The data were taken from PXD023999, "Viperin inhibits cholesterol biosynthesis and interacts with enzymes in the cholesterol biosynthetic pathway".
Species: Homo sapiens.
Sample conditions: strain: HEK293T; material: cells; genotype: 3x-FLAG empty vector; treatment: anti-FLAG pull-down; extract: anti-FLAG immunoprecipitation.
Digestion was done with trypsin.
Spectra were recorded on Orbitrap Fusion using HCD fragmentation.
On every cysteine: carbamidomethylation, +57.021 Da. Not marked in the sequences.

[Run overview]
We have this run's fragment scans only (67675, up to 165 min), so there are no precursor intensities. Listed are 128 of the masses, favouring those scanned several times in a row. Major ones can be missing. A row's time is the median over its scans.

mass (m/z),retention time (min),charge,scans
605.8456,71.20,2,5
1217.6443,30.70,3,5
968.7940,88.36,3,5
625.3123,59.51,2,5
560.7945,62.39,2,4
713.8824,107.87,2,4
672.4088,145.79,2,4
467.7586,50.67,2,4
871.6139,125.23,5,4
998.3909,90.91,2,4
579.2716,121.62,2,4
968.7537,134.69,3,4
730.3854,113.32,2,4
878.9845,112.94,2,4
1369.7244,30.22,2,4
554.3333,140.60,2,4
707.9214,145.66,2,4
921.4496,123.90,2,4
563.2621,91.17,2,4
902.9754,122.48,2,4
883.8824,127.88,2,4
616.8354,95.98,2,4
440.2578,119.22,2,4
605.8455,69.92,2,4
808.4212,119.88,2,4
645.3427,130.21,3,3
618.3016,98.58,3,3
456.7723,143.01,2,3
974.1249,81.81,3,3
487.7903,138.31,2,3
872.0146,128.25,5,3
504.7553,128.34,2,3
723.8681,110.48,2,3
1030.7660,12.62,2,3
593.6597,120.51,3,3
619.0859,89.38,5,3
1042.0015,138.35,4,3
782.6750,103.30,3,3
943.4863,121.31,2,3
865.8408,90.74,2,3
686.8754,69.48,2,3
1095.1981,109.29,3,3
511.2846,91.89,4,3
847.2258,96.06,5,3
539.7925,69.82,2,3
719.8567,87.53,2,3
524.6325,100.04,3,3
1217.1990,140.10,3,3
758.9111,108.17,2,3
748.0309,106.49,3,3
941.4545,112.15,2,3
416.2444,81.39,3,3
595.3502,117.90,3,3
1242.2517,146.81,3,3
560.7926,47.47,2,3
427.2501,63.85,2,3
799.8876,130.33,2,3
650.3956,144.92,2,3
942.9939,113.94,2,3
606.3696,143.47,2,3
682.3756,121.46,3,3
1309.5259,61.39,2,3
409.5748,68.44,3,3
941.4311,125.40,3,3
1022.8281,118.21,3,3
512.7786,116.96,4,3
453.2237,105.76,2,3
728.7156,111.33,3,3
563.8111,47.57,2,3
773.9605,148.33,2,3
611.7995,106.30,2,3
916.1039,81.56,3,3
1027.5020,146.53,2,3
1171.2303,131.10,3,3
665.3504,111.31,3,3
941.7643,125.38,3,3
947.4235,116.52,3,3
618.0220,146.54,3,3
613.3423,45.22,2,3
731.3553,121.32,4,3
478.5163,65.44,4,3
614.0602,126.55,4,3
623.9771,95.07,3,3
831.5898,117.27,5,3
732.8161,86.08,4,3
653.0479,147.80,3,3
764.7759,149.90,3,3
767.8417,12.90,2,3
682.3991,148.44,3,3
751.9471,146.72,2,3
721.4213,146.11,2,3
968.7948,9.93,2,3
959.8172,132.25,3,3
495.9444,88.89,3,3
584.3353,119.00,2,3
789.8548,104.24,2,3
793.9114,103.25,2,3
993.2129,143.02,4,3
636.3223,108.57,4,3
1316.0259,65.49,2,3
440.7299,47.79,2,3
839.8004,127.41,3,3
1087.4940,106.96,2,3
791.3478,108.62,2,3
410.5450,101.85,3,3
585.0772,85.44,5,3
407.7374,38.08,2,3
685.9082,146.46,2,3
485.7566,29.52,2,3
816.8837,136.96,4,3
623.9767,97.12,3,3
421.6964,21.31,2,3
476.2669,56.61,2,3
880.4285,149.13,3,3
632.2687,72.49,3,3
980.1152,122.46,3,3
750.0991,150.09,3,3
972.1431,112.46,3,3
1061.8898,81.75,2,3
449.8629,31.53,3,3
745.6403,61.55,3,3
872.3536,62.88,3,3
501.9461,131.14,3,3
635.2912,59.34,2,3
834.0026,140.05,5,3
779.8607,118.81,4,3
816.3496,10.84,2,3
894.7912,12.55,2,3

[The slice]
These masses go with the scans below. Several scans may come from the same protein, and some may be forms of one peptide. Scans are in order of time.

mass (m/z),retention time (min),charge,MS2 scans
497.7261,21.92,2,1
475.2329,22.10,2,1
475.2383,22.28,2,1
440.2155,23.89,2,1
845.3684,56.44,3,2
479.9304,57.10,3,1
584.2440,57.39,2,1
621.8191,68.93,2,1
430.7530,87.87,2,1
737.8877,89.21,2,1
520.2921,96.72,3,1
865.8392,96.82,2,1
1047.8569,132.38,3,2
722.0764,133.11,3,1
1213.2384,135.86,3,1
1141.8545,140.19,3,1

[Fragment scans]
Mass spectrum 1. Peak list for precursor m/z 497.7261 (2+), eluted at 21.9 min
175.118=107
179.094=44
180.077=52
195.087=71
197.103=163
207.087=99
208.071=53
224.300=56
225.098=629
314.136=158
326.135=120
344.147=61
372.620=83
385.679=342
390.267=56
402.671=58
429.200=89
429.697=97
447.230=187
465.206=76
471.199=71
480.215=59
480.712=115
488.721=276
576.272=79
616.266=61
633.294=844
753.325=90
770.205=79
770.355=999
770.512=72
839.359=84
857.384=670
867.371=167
Peak labels: [(175.118, "y(1) +R"), (447.230, "y(4) +TGN"), (576.272, "y(5) +E"), (633.294, "y(6) +G"), (770.355, "y(7) +H"), (385.679, "y(7) 2+"), (857.384, "y(8) +S"), (429.200, "y(8) 2+"), (225.098, "b(2) +HS"), (616.266, "y(6)-NH3"), (753.325, "y(7)-NH3"), (207.087, "b(2)-H2O"), (344.147, "b(3)-H2O"), (197.103, "a(2)"), (488.721, "prec-H2O 2+"), (195.087, "internal HG")]
Assignment: HSHGETGNR
Probability correct: 0.99
Protein: ATP-dependent RNA helicase DDX42 (DDX42, Q86XP3)

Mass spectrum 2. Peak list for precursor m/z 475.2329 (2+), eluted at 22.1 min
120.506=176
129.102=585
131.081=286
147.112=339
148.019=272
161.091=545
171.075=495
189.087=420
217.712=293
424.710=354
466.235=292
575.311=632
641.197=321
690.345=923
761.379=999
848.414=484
Peak labels: [(147.112, "y(1) +K"), (575.311, "y(5)"), (690.345, "y(6) +D"), (761.379, "y(7) +A"), (848.414, "y(8) +S"), (424.710, "y(8) 2+"), (189.087, "b(2) +TS"), (129.102, "y(1)-H2O"), (171.075, "b(2)-H2O"), (161.091, "a(2)"), (466.235, "prec-H2O 2+")]
Assignment: TSADGNEKK
Probability correct: 0.99
Protein: 14-3-3 protein gamma (YWHAG, P61981)

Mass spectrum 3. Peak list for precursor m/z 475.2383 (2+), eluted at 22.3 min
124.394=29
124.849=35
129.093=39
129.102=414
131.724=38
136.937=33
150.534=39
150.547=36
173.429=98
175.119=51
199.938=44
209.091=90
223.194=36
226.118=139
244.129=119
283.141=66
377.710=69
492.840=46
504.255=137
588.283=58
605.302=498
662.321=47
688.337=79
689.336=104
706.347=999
Peak labels: [(175.119, "y(1) +R"), (504.255, "y(4) +NQS"), (605.302, "y(5) +T"), (706.347, "y(6) +T"), (244.129, "b(2) +DK"), (688.337, "b(6)"), (588.283, "y(5)-NH3"), (226.118, "b(2)-H2O")]
Assignment: DKTTNQSR
Probability correct: 0.99
Protein: DAZ-associated protein 1 (DAZAP1, Q96EP5)

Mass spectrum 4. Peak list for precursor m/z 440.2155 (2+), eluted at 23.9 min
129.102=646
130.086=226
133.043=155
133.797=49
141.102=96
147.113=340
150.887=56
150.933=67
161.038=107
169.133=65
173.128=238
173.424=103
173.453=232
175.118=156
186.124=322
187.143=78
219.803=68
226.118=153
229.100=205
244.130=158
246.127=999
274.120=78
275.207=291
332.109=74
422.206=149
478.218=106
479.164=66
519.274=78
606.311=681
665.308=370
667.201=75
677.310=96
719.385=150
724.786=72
Peak labels: [(147.113, "y(1) +K"), (275.207, "y(2) +K"), (519.274, "y(4) +ED"), (606.311, "y(5) +S"), (719.385, "y(6) +L"), (274.120, "b(2) +CL"), (129.102, "y(1)-H2O"), (130.086, "y(1)-NH3"), (133.043, "a(1)"), (246.127, "a(2)"), (244.130, "internal DK"), (332.109, "internal SED")]
Assignment: CLSEDKK
Probability correct: 0.99
Protein: Cofilin-1 (CFL1, P23528)

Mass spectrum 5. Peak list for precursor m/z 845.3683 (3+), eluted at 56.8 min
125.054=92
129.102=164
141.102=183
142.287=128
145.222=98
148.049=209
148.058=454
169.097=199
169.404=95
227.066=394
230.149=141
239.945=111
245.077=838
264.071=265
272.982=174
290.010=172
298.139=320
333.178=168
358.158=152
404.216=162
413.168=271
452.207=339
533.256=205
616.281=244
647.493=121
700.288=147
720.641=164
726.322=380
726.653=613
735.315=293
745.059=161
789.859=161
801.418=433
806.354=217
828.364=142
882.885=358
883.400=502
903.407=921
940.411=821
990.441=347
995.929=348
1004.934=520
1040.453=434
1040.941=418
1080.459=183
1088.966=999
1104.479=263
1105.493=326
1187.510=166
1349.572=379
Peak labels: [(333.178, "y(3) +GEK"), (404.216, "y(4) +A"), (533.256, "y(5) +E"), (735.315, "y(7) +SD"), (806.354, "y(8) +A"), (903.407, "y(9) +P"), (452.207, "y(9) 2+"), (990.441, "y(10) +S"), (1349.572, "y(13) +TEE"), (789.859, "y(15) 2+ +TK"), (882.885, "y(17) 2+ +GE"), (940.411, "y(18) 2+ +N[Deamidated]"), (1004.934, "y(19) 2+ +E"), (1040.453, "y(20) 2+ +A"), (1088.966, "y(21) 2+ +P"), (726.322, "y(21) 3+"), (245.077, "b(2) +ED"), (358.158, "b(3) +L"), (129.102, "y(1)-H2O"), (995.929, "y(19)-H2O 2+"), (1080.459, "y(21)-NH3 2+"), (227.066, "b(2)-H2O"), (141.102, "internal PA-CO"), (169.097, "internal PA"), (230.149, "internal TK"), (298.139, "internal PAE"), (413.168, "internal PAEN[Deamidated]"), (726.653, "y(21) 3+ M+1")]
Assignment: EDLPAEN[Deamidated]GETKTEESPASDEAGEK
Probability correct: 0.98
Protein: Non-histone chromosomal protein HMG-14 (HMGN1, P05114)

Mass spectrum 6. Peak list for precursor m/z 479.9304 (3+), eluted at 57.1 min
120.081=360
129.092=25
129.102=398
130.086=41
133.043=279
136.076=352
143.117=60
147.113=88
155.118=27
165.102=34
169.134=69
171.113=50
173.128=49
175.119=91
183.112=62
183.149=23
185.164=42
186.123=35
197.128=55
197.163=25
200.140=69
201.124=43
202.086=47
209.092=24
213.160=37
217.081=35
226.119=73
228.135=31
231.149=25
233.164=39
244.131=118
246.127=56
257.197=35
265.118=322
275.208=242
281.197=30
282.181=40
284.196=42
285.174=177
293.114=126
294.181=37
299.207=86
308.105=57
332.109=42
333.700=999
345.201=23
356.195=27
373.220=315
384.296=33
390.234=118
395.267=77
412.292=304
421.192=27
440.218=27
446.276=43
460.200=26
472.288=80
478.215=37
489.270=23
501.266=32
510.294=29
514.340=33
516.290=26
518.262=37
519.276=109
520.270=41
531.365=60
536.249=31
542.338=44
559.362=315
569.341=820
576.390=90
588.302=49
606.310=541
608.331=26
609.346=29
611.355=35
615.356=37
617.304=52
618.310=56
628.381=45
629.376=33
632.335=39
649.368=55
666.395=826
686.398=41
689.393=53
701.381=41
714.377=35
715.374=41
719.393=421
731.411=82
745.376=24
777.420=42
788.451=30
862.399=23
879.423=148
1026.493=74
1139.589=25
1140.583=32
Compared with scan 4, the neutral mass is about 558.35 Da heavier. The peaks in common include scan 4's y(1), y(2), y(4) and y(5).
Peak labels: [(147.113, "y(1) +K"), (275.208, "y(2) +K"), (390.234, "y(3) +D"), (519.276, "y(4) +E"), (606.310, "y(5) +S"), (879.423, "y(7) +CL"), (440.218, "y(7) 2+"), (1026.493, "y(8) +F"), (1139.589, "y(9) +L"), (200.140, "b(2) +KA"), (299.207, "b(3) +V"), (412.292, "b(4) +L"), (559.362, "b(5) +F"), (719.393, "b(6) +C"), (129.102, "y(1)-H2O"), (130.086, "y(1)-NH3"), (257.197, "y(2)-H2O"), (501.266, "y(4)-H2O"), (588.302, "y(5)-H2O"), (862.399, "y(7)-NH3"), (183.112, "b(2)-NH3"), (281.197, "b(3)-H2O"), (282.181, "b(3)-NH3"), (395.267, "b(4)-NH3"), (542.338, "b(5)-NH3"), (701.381, "b(6)-H2O"), (384.296, "a(4)"), (531.365, "a(5)"), (284.196, "internal AVL"), (332.109, "internal SED"), (421.192, "internal LFC"), (120.081, "immonium F"), (133.043, "immonium C(cam)"), (1140.583, "y(9) M+1")]
Assignment: KAVLFCLSEDKK
Probability correct: 0.99
Protein: Cofilin-1 (CFL1, P23528)

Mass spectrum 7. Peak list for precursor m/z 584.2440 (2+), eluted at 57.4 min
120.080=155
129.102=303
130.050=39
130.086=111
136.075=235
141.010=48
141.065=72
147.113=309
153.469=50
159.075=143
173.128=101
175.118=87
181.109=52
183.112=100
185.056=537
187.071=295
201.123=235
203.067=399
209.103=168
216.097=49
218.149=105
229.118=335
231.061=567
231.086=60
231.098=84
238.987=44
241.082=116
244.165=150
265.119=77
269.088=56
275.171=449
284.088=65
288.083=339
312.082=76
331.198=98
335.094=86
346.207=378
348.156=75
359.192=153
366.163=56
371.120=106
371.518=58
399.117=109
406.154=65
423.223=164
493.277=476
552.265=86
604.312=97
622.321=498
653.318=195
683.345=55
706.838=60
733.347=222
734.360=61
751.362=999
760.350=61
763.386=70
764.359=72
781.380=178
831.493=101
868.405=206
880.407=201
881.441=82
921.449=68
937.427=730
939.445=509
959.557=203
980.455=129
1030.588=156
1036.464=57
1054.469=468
Peak labels: [(147.113, "y(1) +K"), (218.149, "y(2) +A"), (275.171, "y(3) +G"), (346.207, "y(4) +A"), (493.277, "y(5) +F"), (622.321, "y(6) +E"), (751.362, "y(7) +E"), (880.407, "y(8) +E"), (937.427, "y(9) +G"), (231.061, "b(2) +DD"), (288.083, "b(3) +G"), (129.102, "y(1)-H2O"), (130.086, "y(1)-NH3"), (201.123, "y(2)-NH3"), (604.312, "y(6)-H2O"), (733.347, "y(7)-H2O"), (399.117, "b(4)-H2O"), (203.067, "a(2)"), (159.075, "internal GE-CO"), (187.071, "internal GE"), (348.156, "internal EFA"), (120.080, "immonium F")]
Assignment: DDGEEEFAGAK
Probability correct: 0.99
Protein: Cell cycle and apoptosis regulator protein 2 (CCAR2, Q8N163)
Probably co-isolated: IDASQTEFEK (2+), giving b(2) 229.118, y(3) 423.223, y(4) 552.265, y(5) 653.318, y(7) 868.405, y(8) 939.445, y(9) 1054.469

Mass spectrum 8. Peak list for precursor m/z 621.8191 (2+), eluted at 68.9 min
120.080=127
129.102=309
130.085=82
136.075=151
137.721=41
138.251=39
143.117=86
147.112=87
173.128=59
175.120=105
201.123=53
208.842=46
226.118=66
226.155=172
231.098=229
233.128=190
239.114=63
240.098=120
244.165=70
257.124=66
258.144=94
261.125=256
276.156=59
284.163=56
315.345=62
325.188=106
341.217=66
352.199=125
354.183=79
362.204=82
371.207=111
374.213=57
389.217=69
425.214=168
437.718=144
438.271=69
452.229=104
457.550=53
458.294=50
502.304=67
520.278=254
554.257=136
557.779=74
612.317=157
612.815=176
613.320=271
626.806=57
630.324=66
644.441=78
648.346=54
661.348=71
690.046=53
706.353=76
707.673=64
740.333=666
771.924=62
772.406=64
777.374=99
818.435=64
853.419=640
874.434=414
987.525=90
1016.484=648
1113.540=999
Peak labels: no ion series assigned
Assignment: none found

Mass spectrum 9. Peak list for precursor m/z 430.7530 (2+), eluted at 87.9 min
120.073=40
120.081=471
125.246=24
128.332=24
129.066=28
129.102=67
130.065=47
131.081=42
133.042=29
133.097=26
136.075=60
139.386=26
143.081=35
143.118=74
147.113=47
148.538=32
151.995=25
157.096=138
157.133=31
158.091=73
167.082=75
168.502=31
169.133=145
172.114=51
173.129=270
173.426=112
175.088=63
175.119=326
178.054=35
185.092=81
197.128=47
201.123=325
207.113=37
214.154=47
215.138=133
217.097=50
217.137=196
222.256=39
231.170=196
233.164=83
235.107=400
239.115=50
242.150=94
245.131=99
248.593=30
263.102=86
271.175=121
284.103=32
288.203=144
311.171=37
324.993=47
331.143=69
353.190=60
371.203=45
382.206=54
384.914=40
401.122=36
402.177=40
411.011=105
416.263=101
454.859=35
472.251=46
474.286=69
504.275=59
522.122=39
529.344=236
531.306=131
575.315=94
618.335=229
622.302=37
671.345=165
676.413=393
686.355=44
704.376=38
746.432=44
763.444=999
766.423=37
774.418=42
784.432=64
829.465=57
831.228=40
Peak labels: [(175.119, "y(1) +R"), (288.203, "y(2) +L"), (416.263, "y(3) +Q"), (529.344, "y(4) +L"), (676.413, "y(5) +F"), (763.444, "y(6) +S"), (185.092, "b(2) +PS"), (158.091, "y(1)-NH3"), (271.175, "y(2)-NH3"), (167.082, "b(2)-H2O"), (157.096, "a(2)"), (120.081, "immonium F")]
Assignment: PSFLQLR
Probability correct: 0.50
Other contenders: PSFIQIR 0.50
Protein: Tyrosine-protein kinase CSK (CSK, P41240) (or a close relative)

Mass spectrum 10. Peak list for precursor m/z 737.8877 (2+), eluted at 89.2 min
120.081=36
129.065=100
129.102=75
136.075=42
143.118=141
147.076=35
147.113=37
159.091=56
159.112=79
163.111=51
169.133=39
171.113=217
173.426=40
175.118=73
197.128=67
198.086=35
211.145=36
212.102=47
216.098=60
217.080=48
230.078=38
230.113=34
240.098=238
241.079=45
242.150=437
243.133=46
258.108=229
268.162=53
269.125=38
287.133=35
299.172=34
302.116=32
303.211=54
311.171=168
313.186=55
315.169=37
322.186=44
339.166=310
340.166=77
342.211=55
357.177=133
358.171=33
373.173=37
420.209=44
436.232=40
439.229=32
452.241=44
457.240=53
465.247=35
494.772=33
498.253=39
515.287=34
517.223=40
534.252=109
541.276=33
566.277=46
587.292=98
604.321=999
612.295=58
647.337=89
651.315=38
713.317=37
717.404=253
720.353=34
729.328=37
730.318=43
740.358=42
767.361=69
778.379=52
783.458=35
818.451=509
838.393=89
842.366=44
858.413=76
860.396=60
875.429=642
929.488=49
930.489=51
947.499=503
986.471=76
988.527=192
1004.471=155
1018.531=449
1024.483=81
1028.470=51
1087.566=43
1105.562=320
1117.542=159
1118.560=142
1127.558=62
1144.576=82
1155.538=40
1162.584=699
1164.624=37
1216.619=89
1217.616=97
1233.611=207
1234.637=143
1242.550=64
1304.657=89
Peak labels: [(175.118, "y(1) +R"), (322.186, "y(2) +F"), (436.232, "y(3) +N"), (604.321, "y(5) +PA"), (717.404, "y(6) +L"), (818.451, "y(7) +T"), (947.499, "y(8) +E"), (1018.531, "y(9) +A"), (1105.562, "y(10) +S"), (1162.584, "y(11) +G"), (1233.611, "y(12) +A"), (1304.657, "y(13) +A"), (171.113, "b(2) +GL"), (242.150, "b(3) +A"), (313.186, "b(4) +A"), (457.240, "b(6) +GS"), (587.292, "y(5)-NH3"), (929.488, "y(8)-H2O"), (465.247, "y(8)-H2O 2+"), (1144.576, "y(11)-H2O"), (439.229, "b(6)-H2O"), (740.358, "b(9)-H2O"), (143.118, "a(2)"), (129.065, "internal AG"), (198.086, "internal AGS-H2O"), (211.145, "internal LP"), (216.098, "internal AGS"), (287.133, "internal AAGS"), (120.081, "immonium F"), (930.489, "y(8)-H2O M+1")]
Assignment: GLAAGSAETLPANFR
Probability correct: 0.99
Protein: Liprin-alpha-1 (PPFIA1, Q13136)

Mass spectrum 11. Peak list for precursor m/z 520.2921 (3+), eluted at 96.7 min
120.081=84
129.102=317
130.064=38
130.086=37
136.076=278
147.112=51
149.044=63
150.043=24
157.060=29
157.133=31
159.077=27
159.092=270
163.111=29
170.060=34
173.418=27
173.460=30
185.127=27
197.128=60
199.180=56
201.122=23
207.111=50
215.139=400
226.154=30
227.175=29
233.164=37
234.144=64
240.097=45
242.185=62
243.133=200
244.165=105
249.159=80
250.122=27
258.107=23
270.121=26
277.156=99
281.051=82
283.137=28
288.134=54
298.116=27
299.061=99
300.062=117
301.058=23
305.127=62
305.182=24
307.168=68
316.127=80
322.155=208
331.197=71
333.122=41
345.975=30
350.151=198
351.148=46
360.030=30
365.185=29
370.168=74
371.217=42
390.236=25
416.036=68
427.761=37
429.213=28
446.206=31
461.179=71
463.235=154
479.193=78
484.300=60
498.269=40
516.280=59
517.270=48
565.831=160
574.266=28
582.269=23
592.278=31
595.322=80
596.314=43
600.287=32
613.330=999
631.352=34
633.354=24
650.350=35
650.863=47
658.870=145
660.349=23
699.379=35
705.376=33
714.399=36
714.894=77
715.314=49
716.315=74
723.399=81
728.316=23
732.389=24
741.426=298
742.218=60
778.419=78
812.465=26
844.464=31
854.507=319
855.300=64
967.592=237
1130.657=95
Peak labels: no ion series assigned
Assignment: none found

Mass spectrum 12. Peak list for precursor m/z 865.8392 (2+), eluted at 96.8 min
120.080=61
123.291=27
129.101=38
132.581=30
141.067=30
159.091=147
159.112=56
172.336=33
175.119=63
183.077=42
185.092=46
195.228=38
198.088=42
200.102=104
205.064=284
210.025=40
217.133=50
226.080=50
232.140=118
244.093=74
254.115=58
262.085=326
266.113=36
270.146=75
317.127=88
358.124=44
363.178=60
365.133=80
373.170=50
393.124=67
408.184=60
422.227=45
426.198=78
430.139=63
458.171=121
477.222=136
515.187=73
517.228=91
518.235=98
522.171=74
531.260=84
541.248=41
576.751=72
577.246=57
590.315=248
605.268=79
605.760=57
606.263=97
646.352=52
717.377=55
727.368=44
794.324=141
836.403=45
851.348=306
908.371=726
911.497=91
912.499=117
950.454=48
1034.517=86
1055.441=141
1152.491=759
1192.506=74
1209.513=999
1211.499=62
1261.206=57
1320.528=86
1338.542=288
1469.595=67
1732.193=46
Peak labels: [(175.119, "y(1) +R"), (232.140, "y(2) +G"), (363.178, "y(3) +M"), (477.222, "y(4) +N"), (606.263, "y(5) +E"), (794.324, "y(7) +GM"), (851.348, "y(8) +G"), (908.371, "y(9) +G"), (1055.441, "y(10) +F"), (1152.491, "y(11) +P"), (576.751, "y(11) 2+"), (1209.513, "y(12) +G"), (605.268, "y(12) 2+"), (1338.542, "y(13) +E"), (1469.595, "y(14) +M"), (205.064, "b(2) +M[Oxidation]G"), (262.085, "b(3) +G"), (393.124, "b(4) +M"), (522.171, "b(5) +E"), (1320.528, "y(13)-H2O"), (141.067, "b(2)-CH4SO"), (198.088, "b(3)-CH4SO"), (458.171, "b(5)-CH4SO"), (515.187, "b(6)-CH4SO"), (365.133, "a(4)"), (226.080, "internal EN-H2O"), (244.093, "internal EN"), (120.080, "immonium F")]
Assignment: M[Oxidation]GGMEGPFGGGMENMGR
Probability correct: 0.99
Protein: Heterogeneous nuclear ribonucleoprotein M (HNRNPM, P52272)

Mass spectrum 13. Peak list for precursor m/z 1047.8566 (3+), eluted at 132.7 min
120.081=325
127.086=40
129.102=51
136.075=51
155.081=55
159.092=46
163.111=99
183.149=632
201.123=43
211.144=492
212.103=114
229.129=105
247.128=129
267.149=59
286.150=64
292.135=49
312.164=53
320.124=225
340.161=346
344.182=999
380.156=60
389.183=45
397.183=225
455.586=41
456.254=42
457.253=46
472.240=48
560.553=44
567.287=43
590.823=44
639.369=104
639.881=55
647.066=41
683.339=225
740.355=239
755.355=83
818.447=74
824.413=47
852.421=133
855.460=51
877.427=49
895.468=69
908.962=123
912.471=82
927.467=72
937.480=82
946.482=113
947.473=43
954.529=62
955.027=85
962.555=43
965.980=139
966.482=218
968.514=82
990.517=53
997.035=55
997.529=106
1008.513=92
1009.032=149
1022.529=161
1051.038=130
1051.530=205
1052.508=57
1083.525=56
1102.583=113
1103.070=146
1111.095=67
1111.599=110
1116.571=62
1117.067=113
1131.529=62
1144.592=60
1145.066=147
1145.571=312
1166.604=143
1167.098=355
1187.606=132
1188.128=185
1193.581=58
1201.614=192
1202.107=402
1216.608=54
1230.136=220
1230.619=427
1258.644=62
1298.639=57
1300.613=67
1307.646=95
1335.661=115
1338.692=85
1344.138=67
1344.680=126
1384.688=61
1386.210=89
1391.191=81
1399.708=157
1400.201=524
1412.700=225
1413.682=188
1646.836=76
Peak labels: [(247.128, "y(2) +ID"), (344.182, "y(3) +P"), (472.240, "y(4) +Q"), (683.339, "y(7) +PGG"), (740.355, "y(8) +G"), (990.517, "y(29) 3+"), (320.124, "b(3) +GDF"), (1412.700, "b(12)"), (1646.836, "b(14) +PH"), (852.421, "b(15) 2+ +G"), (908.962, "b(16) 2+ +L"), (937.480, "b(17) 2+ +G"), (965.980, "b(18) 2+ +G"), (1022.529, "b(19) 2+ +I"), (1051.038, "b(20) 2+ +G"), (1116.571, "b(21) 2+ +M"), (1145.066, "b(22) 2+ +G"), (1201.614, "b(23) 2+ +L"), (1230.136, "b(24) 2+ +G"), (1335.661, "b(27) 2+ +PGG"), (1399.708, "b(28) 2+ +Q"), (1193.581, "y(13)-H2O"), (1307.646, "y(15)-H2O"), (1298.639, "b(26)-NH3 2+"), (1391.191, "b(28)-NH3 2+"), (292.135, "a(3)"), (212.103, "internal GPG"), (340.161, "internal PGGQ"), (120.081, "immonium F"), (966.482, "b(18) 2+ M+1"), (1117.067, "b(21) 2+ M+1"), (1145.571, "b(22) 2+ M+1"), (1202.107, "b(23) 2+ M+1")]
Assignment: GDFFPPERPQQLPHGLGGIGMGLGPGGQPID
Probability correct: 0.99
Protein: Heterogeneous nuclear ribonucleoprotein M (HNRNPM, P52272)

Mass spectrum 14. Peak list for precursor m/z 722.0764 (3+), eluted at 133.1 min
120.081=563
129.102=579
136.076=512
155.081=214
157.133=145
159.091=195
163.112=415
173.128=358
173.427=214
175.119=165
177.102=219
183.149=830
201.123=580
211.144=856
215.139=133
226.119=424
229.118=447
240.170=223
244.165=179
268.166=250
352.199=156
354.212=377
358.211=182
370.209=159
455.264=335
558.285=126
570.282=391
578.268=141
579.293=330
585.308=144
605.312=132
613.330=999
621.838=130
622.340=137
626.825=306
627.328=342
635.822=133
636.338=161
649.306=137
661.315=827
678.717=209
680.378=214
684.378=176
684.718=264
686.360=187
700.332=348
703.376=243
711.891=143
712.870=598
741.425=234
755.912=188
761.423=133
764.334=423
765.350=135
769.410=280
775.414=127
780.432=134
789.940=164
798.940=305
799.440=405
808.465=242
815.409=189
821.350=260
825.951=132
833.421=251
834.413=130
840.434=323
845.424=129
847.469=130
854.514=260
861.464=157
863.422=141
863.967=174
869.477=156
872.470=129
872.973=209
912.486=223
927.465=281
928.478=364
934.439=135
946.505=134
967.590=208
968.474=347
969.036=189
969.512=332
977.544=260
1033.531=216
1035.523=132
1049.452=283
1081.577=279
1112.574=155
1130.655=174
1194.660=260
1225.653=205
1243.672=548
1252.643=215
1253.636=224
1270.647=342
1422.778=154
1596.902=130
Peak labels: [(370.209, "y(3) +HTL"), (558.285, "y(5) +TS"), (686.360, "y(6) +Q"), (833.421, "y(7) +F"), (946.505, "y(8) +L"), (1033.531, "y(9) +S"), (1243.672, "y(11) +PL"), (622.340, "y(11) 2+"), (1596.902, "y(14) +PQK"), (798.940, "y(14) 2+"), (872.470, "y(15) 2+ +F"), (977.544, "y(17) 2+ +PL"), (211.144, "b(2) +IP"), (215.139, "y(2)-H2O"), (352.199, "y(3)-H2O"), (815.409, "y(7)-H2O"), (928.478, "y(8)-H2O"), (1225.653, "y(11)-H2O"), (613.330, "y(11)-H2O 2+"), (789.940, "y(14)-H2O 2+"), (863.967, "y(15)-NH3 2+"), (969.036, "y(17)-NH3 2+"), (183.149, "a(2)"), (354.212, "internal PQK"), (358.211, "internal PLF"), (455.264, "internal PPLF"), (680.378, "internal PPLFPQ"), (120.081, "immonium F"), (799.440, "y(14) 2+ M+1"), (872.973, "y(15) 2+ M+1")]
Assignment: IPPLFPQKPLSLFQTSHTL
Probability correct: 0.99
Protein: Cell cycle and apoptosis regulator protein 2 (CCAR2, Q8N163)

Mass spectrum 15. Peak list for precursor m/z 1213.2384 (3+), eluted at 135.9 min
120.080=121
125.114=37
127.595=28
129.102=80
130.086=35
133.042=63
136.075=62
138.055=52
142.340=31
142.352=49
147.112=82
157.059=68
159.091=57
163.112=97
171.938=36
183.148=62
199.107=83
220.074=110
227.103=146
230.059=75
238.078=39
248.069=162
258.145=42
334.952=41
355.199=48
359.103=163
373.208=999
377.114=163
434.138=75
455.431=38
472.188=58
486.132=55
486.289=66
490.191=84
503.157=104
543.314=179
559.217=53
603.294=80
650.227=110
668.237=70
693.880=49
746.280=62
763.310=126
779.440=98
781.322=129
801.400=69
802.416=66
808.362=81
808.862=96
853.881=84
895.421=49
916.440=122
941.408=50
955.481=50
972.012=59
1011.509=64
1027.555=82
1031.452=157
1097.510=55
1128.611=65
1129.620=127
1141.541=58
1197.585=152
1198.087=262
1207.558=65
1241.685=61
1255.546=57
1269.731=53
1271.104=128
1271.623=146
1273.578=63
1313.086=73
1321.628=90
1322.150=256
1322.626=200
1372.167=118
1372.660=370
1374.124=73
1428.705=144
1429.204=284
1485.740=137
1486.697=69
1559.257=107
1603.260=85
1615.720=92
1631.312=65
Peak labels: [(147.112, "y(1) +K"), (373.208, "y(3) +PE"), (486.289, "y(4) +L"), (543.314, "y(5) +G"), (801.400, "y(7) +EE"), (916.440, "y(8) +D"), (1031.452, "y(9) +D"), (1615.720, "y(14)"), (808.362, "y(14) 2+"), (1197.585, "y(21) 2+"), (1271.104, "y(22) 2+ +F"), (1321.628, "y(23) 2+ +T"), (1372.167, "y(24) 2+ +T"), (1428.705, "y(25) 2+ +L"), (248.069, "b(2) +CS"), (377.114, "b(3) +E"), (434.138, "b(4) +G"), (668.237, "b(6) +SF"), (781.322, "b(7) +L"), (1011.509, "b(18) 2+"), (129.102, "y(1)-H2O"), (130.086, "y(1)-NH3"), (258.145, "y(2)-H2O"), (355.199, "y(3)-H2O"), (230.059, "b(2)-H2O"), (359.103, "b(3)-H2O"), (503.157, "b(5)-H2O"), (650.227, "b(6)-H2O"), (763.310, "b(7)-H2O"), (1322.626, "b(12)-H2O"), (133.042, "a(1)"), (220.074, "a(2)"), (199.107, "internal EP-CO"), (227.103, "internal EP"), (472.188, "internal PMDQ"), (120.080, "immonium F"), (808.862, "y(14) 2+ M+1"), (1198.087, "y(21) 2+ M+1"), (1372.660, "y(24) 2+ M+1"), (1429.204, "y(25) 2+ M+1")]
Assignment: CSEGSFLLTTFPRPVTVEPMDQLDDEEGLPEK isolated at M+1
Probability correct: 0.50
Other contenders: CSEGSFLLTTFPRPVTVEPMDQ[Deamidated]LDDEEGLPEK 0.30; another sequence or form 0.20
Protein: Non-POU domain-containing octamer-binding protein (NONO, Q15233)

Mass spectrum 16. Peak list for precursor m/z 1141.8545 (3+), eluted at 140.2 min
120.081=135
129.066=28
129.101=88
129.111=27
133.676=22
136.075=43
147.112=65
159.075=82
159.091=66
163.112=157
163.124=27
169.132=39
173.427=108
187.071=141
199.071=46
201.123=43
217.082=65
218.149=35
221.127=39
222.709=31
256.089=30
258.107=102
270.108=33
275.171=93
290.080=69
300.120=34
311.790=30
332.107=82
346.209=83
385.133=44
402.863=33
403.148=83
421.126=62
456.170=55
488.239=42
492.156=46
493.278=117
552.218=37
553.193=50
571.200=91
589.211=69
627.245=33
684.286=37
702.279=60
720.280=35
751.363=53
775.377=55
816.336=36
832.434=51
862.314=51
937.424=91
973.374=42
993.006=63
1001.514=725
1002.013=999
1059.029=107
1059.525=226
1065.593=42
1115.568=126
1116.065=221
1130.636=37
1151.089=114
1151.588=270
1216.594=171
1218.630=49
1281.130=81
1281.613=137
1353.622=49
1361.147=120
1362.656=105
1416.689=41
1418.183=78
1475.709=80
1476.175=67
Peak labels: [(147.112, "y(1) +K"), (218.149, "y(2) +A"), (275.171, "y(3) +G"), (346.209, "y(4) +A"), (493.278, "y(5) +F"), (751.363, "y(7) +EE"), (937.424, "y(9) +GE"), (775.377, "y(14) 2+"), (1001.514, "y(18) 2+"), (1059.029, "y(19) 2+ +D"), (1115.568, "y(20) 2+ +L"), (1151.089, "y(21) 2+ +A"), (1216.594, "y(22) 2+ +M"), (1281.130, "y(23) 2+ +E"), (1361.147, "y(24) 2+ +C"), (187.071, "b(2) +GE"), (258.107, "b(3) +A"), (589.211, "b(6) +SED"), (862.314, "b(8) +LC"), (129.101, "y(1)-H2O"), (201.123, "y(2)-NH3"), (993.006, "y(18)-NH3 2+"), (456.170, "b(5)-H2O"), (571.200, "b(6)-H2O"), (684.286, "b(7)-H2O"), (973.374, "b(9)-H2O"), (159.075, "a(2)"), (129.066, "internal AG"), (199.071, "internal SE-H2O"), (217.082, "internal SE"), (290.080, "internal CE"), (332.107, "internal SED"), (403.148, "internal ASED"), (492.156, "internal CEMA"), (120.081, "immonium F"), (1002.013, "y(18) 2+ M+1"), (1059.525, "y(19) 2+ M+1"), (1116.065, "y(20) 2+ M+1"), (1151.588, "y(21) 2+ M+1")]
Assignment: GEASEDLCEMALDPELLLLRDDGEEEFAGAK isolated at M+1
Probability correct: 0.85
Other contenders: another sequence or form 0.15
Protein: Cell cycle and apoptosis regulator protein 2 (CCAR2, Q8N163)

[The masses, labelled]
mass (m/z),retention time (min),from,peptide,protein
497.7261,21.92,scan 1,HSHGETGNR,DDX42
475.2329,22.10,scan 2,TSADGNEKK,YWHAG
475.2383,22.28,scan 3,DKTTNQSR,DAZAP1
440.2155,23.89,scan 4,CLSEDKK,CFL1
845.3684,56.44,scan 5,EDLPAEN[Deamidated]GETKTEESPASDEAGEK,HMGN1
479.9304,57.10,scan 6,KAVLFCLSEDKK,CFL1
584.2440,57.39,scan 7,DDGEEEFAGAK,CCAR2
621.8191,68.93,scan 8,unknown,-
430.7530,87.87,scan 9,PSFLQLR (I or L uncertain),CSK (or a close relative)
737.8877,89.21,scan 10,GLAAGSAETLPANFR,PPFIA1
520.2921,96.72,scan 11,unknown,-
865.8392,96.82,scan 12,M[Oxidation]GGMEGPFGGGMENMGR,HNRNPM
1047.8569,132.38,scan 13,GDFFPPERPQQLPHGLGGIGMGLGPGGQPID,HNRNPM
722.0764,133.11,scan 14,IPPLFPQKPLSLFQTSHTL,CCAR2
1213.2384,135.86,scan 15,CSEGSFLLTTFPRPVTVEPMDQLDDEEGLPEK isolated at M+1 (uncertain),NONO
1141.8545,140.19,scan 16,GEASEDLCEMALDPELLLLRDDGEEEFAGAK isolated at M+1,CCAR2

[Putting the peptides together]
- Scans 4 and 6: 2 peptides of Cofilin-1 (CFL1, P23528). These scans cover residues 34-45 of its 166 residues.
- Scans 7, 14 and 16: 3 peptides of Cell cycle and apoptosis regulator protein 2 (CCAR2, Q8N163). These scans cover residues 155-173 and 637-667 of its 923 residues.
- Scans 12 and 13: 2 peptides of Heterogeneous nuclear ribonucleoprotein M (HNRNPM, P52272). These scans cover residues 286-316 and 346-362 of its 730 residues.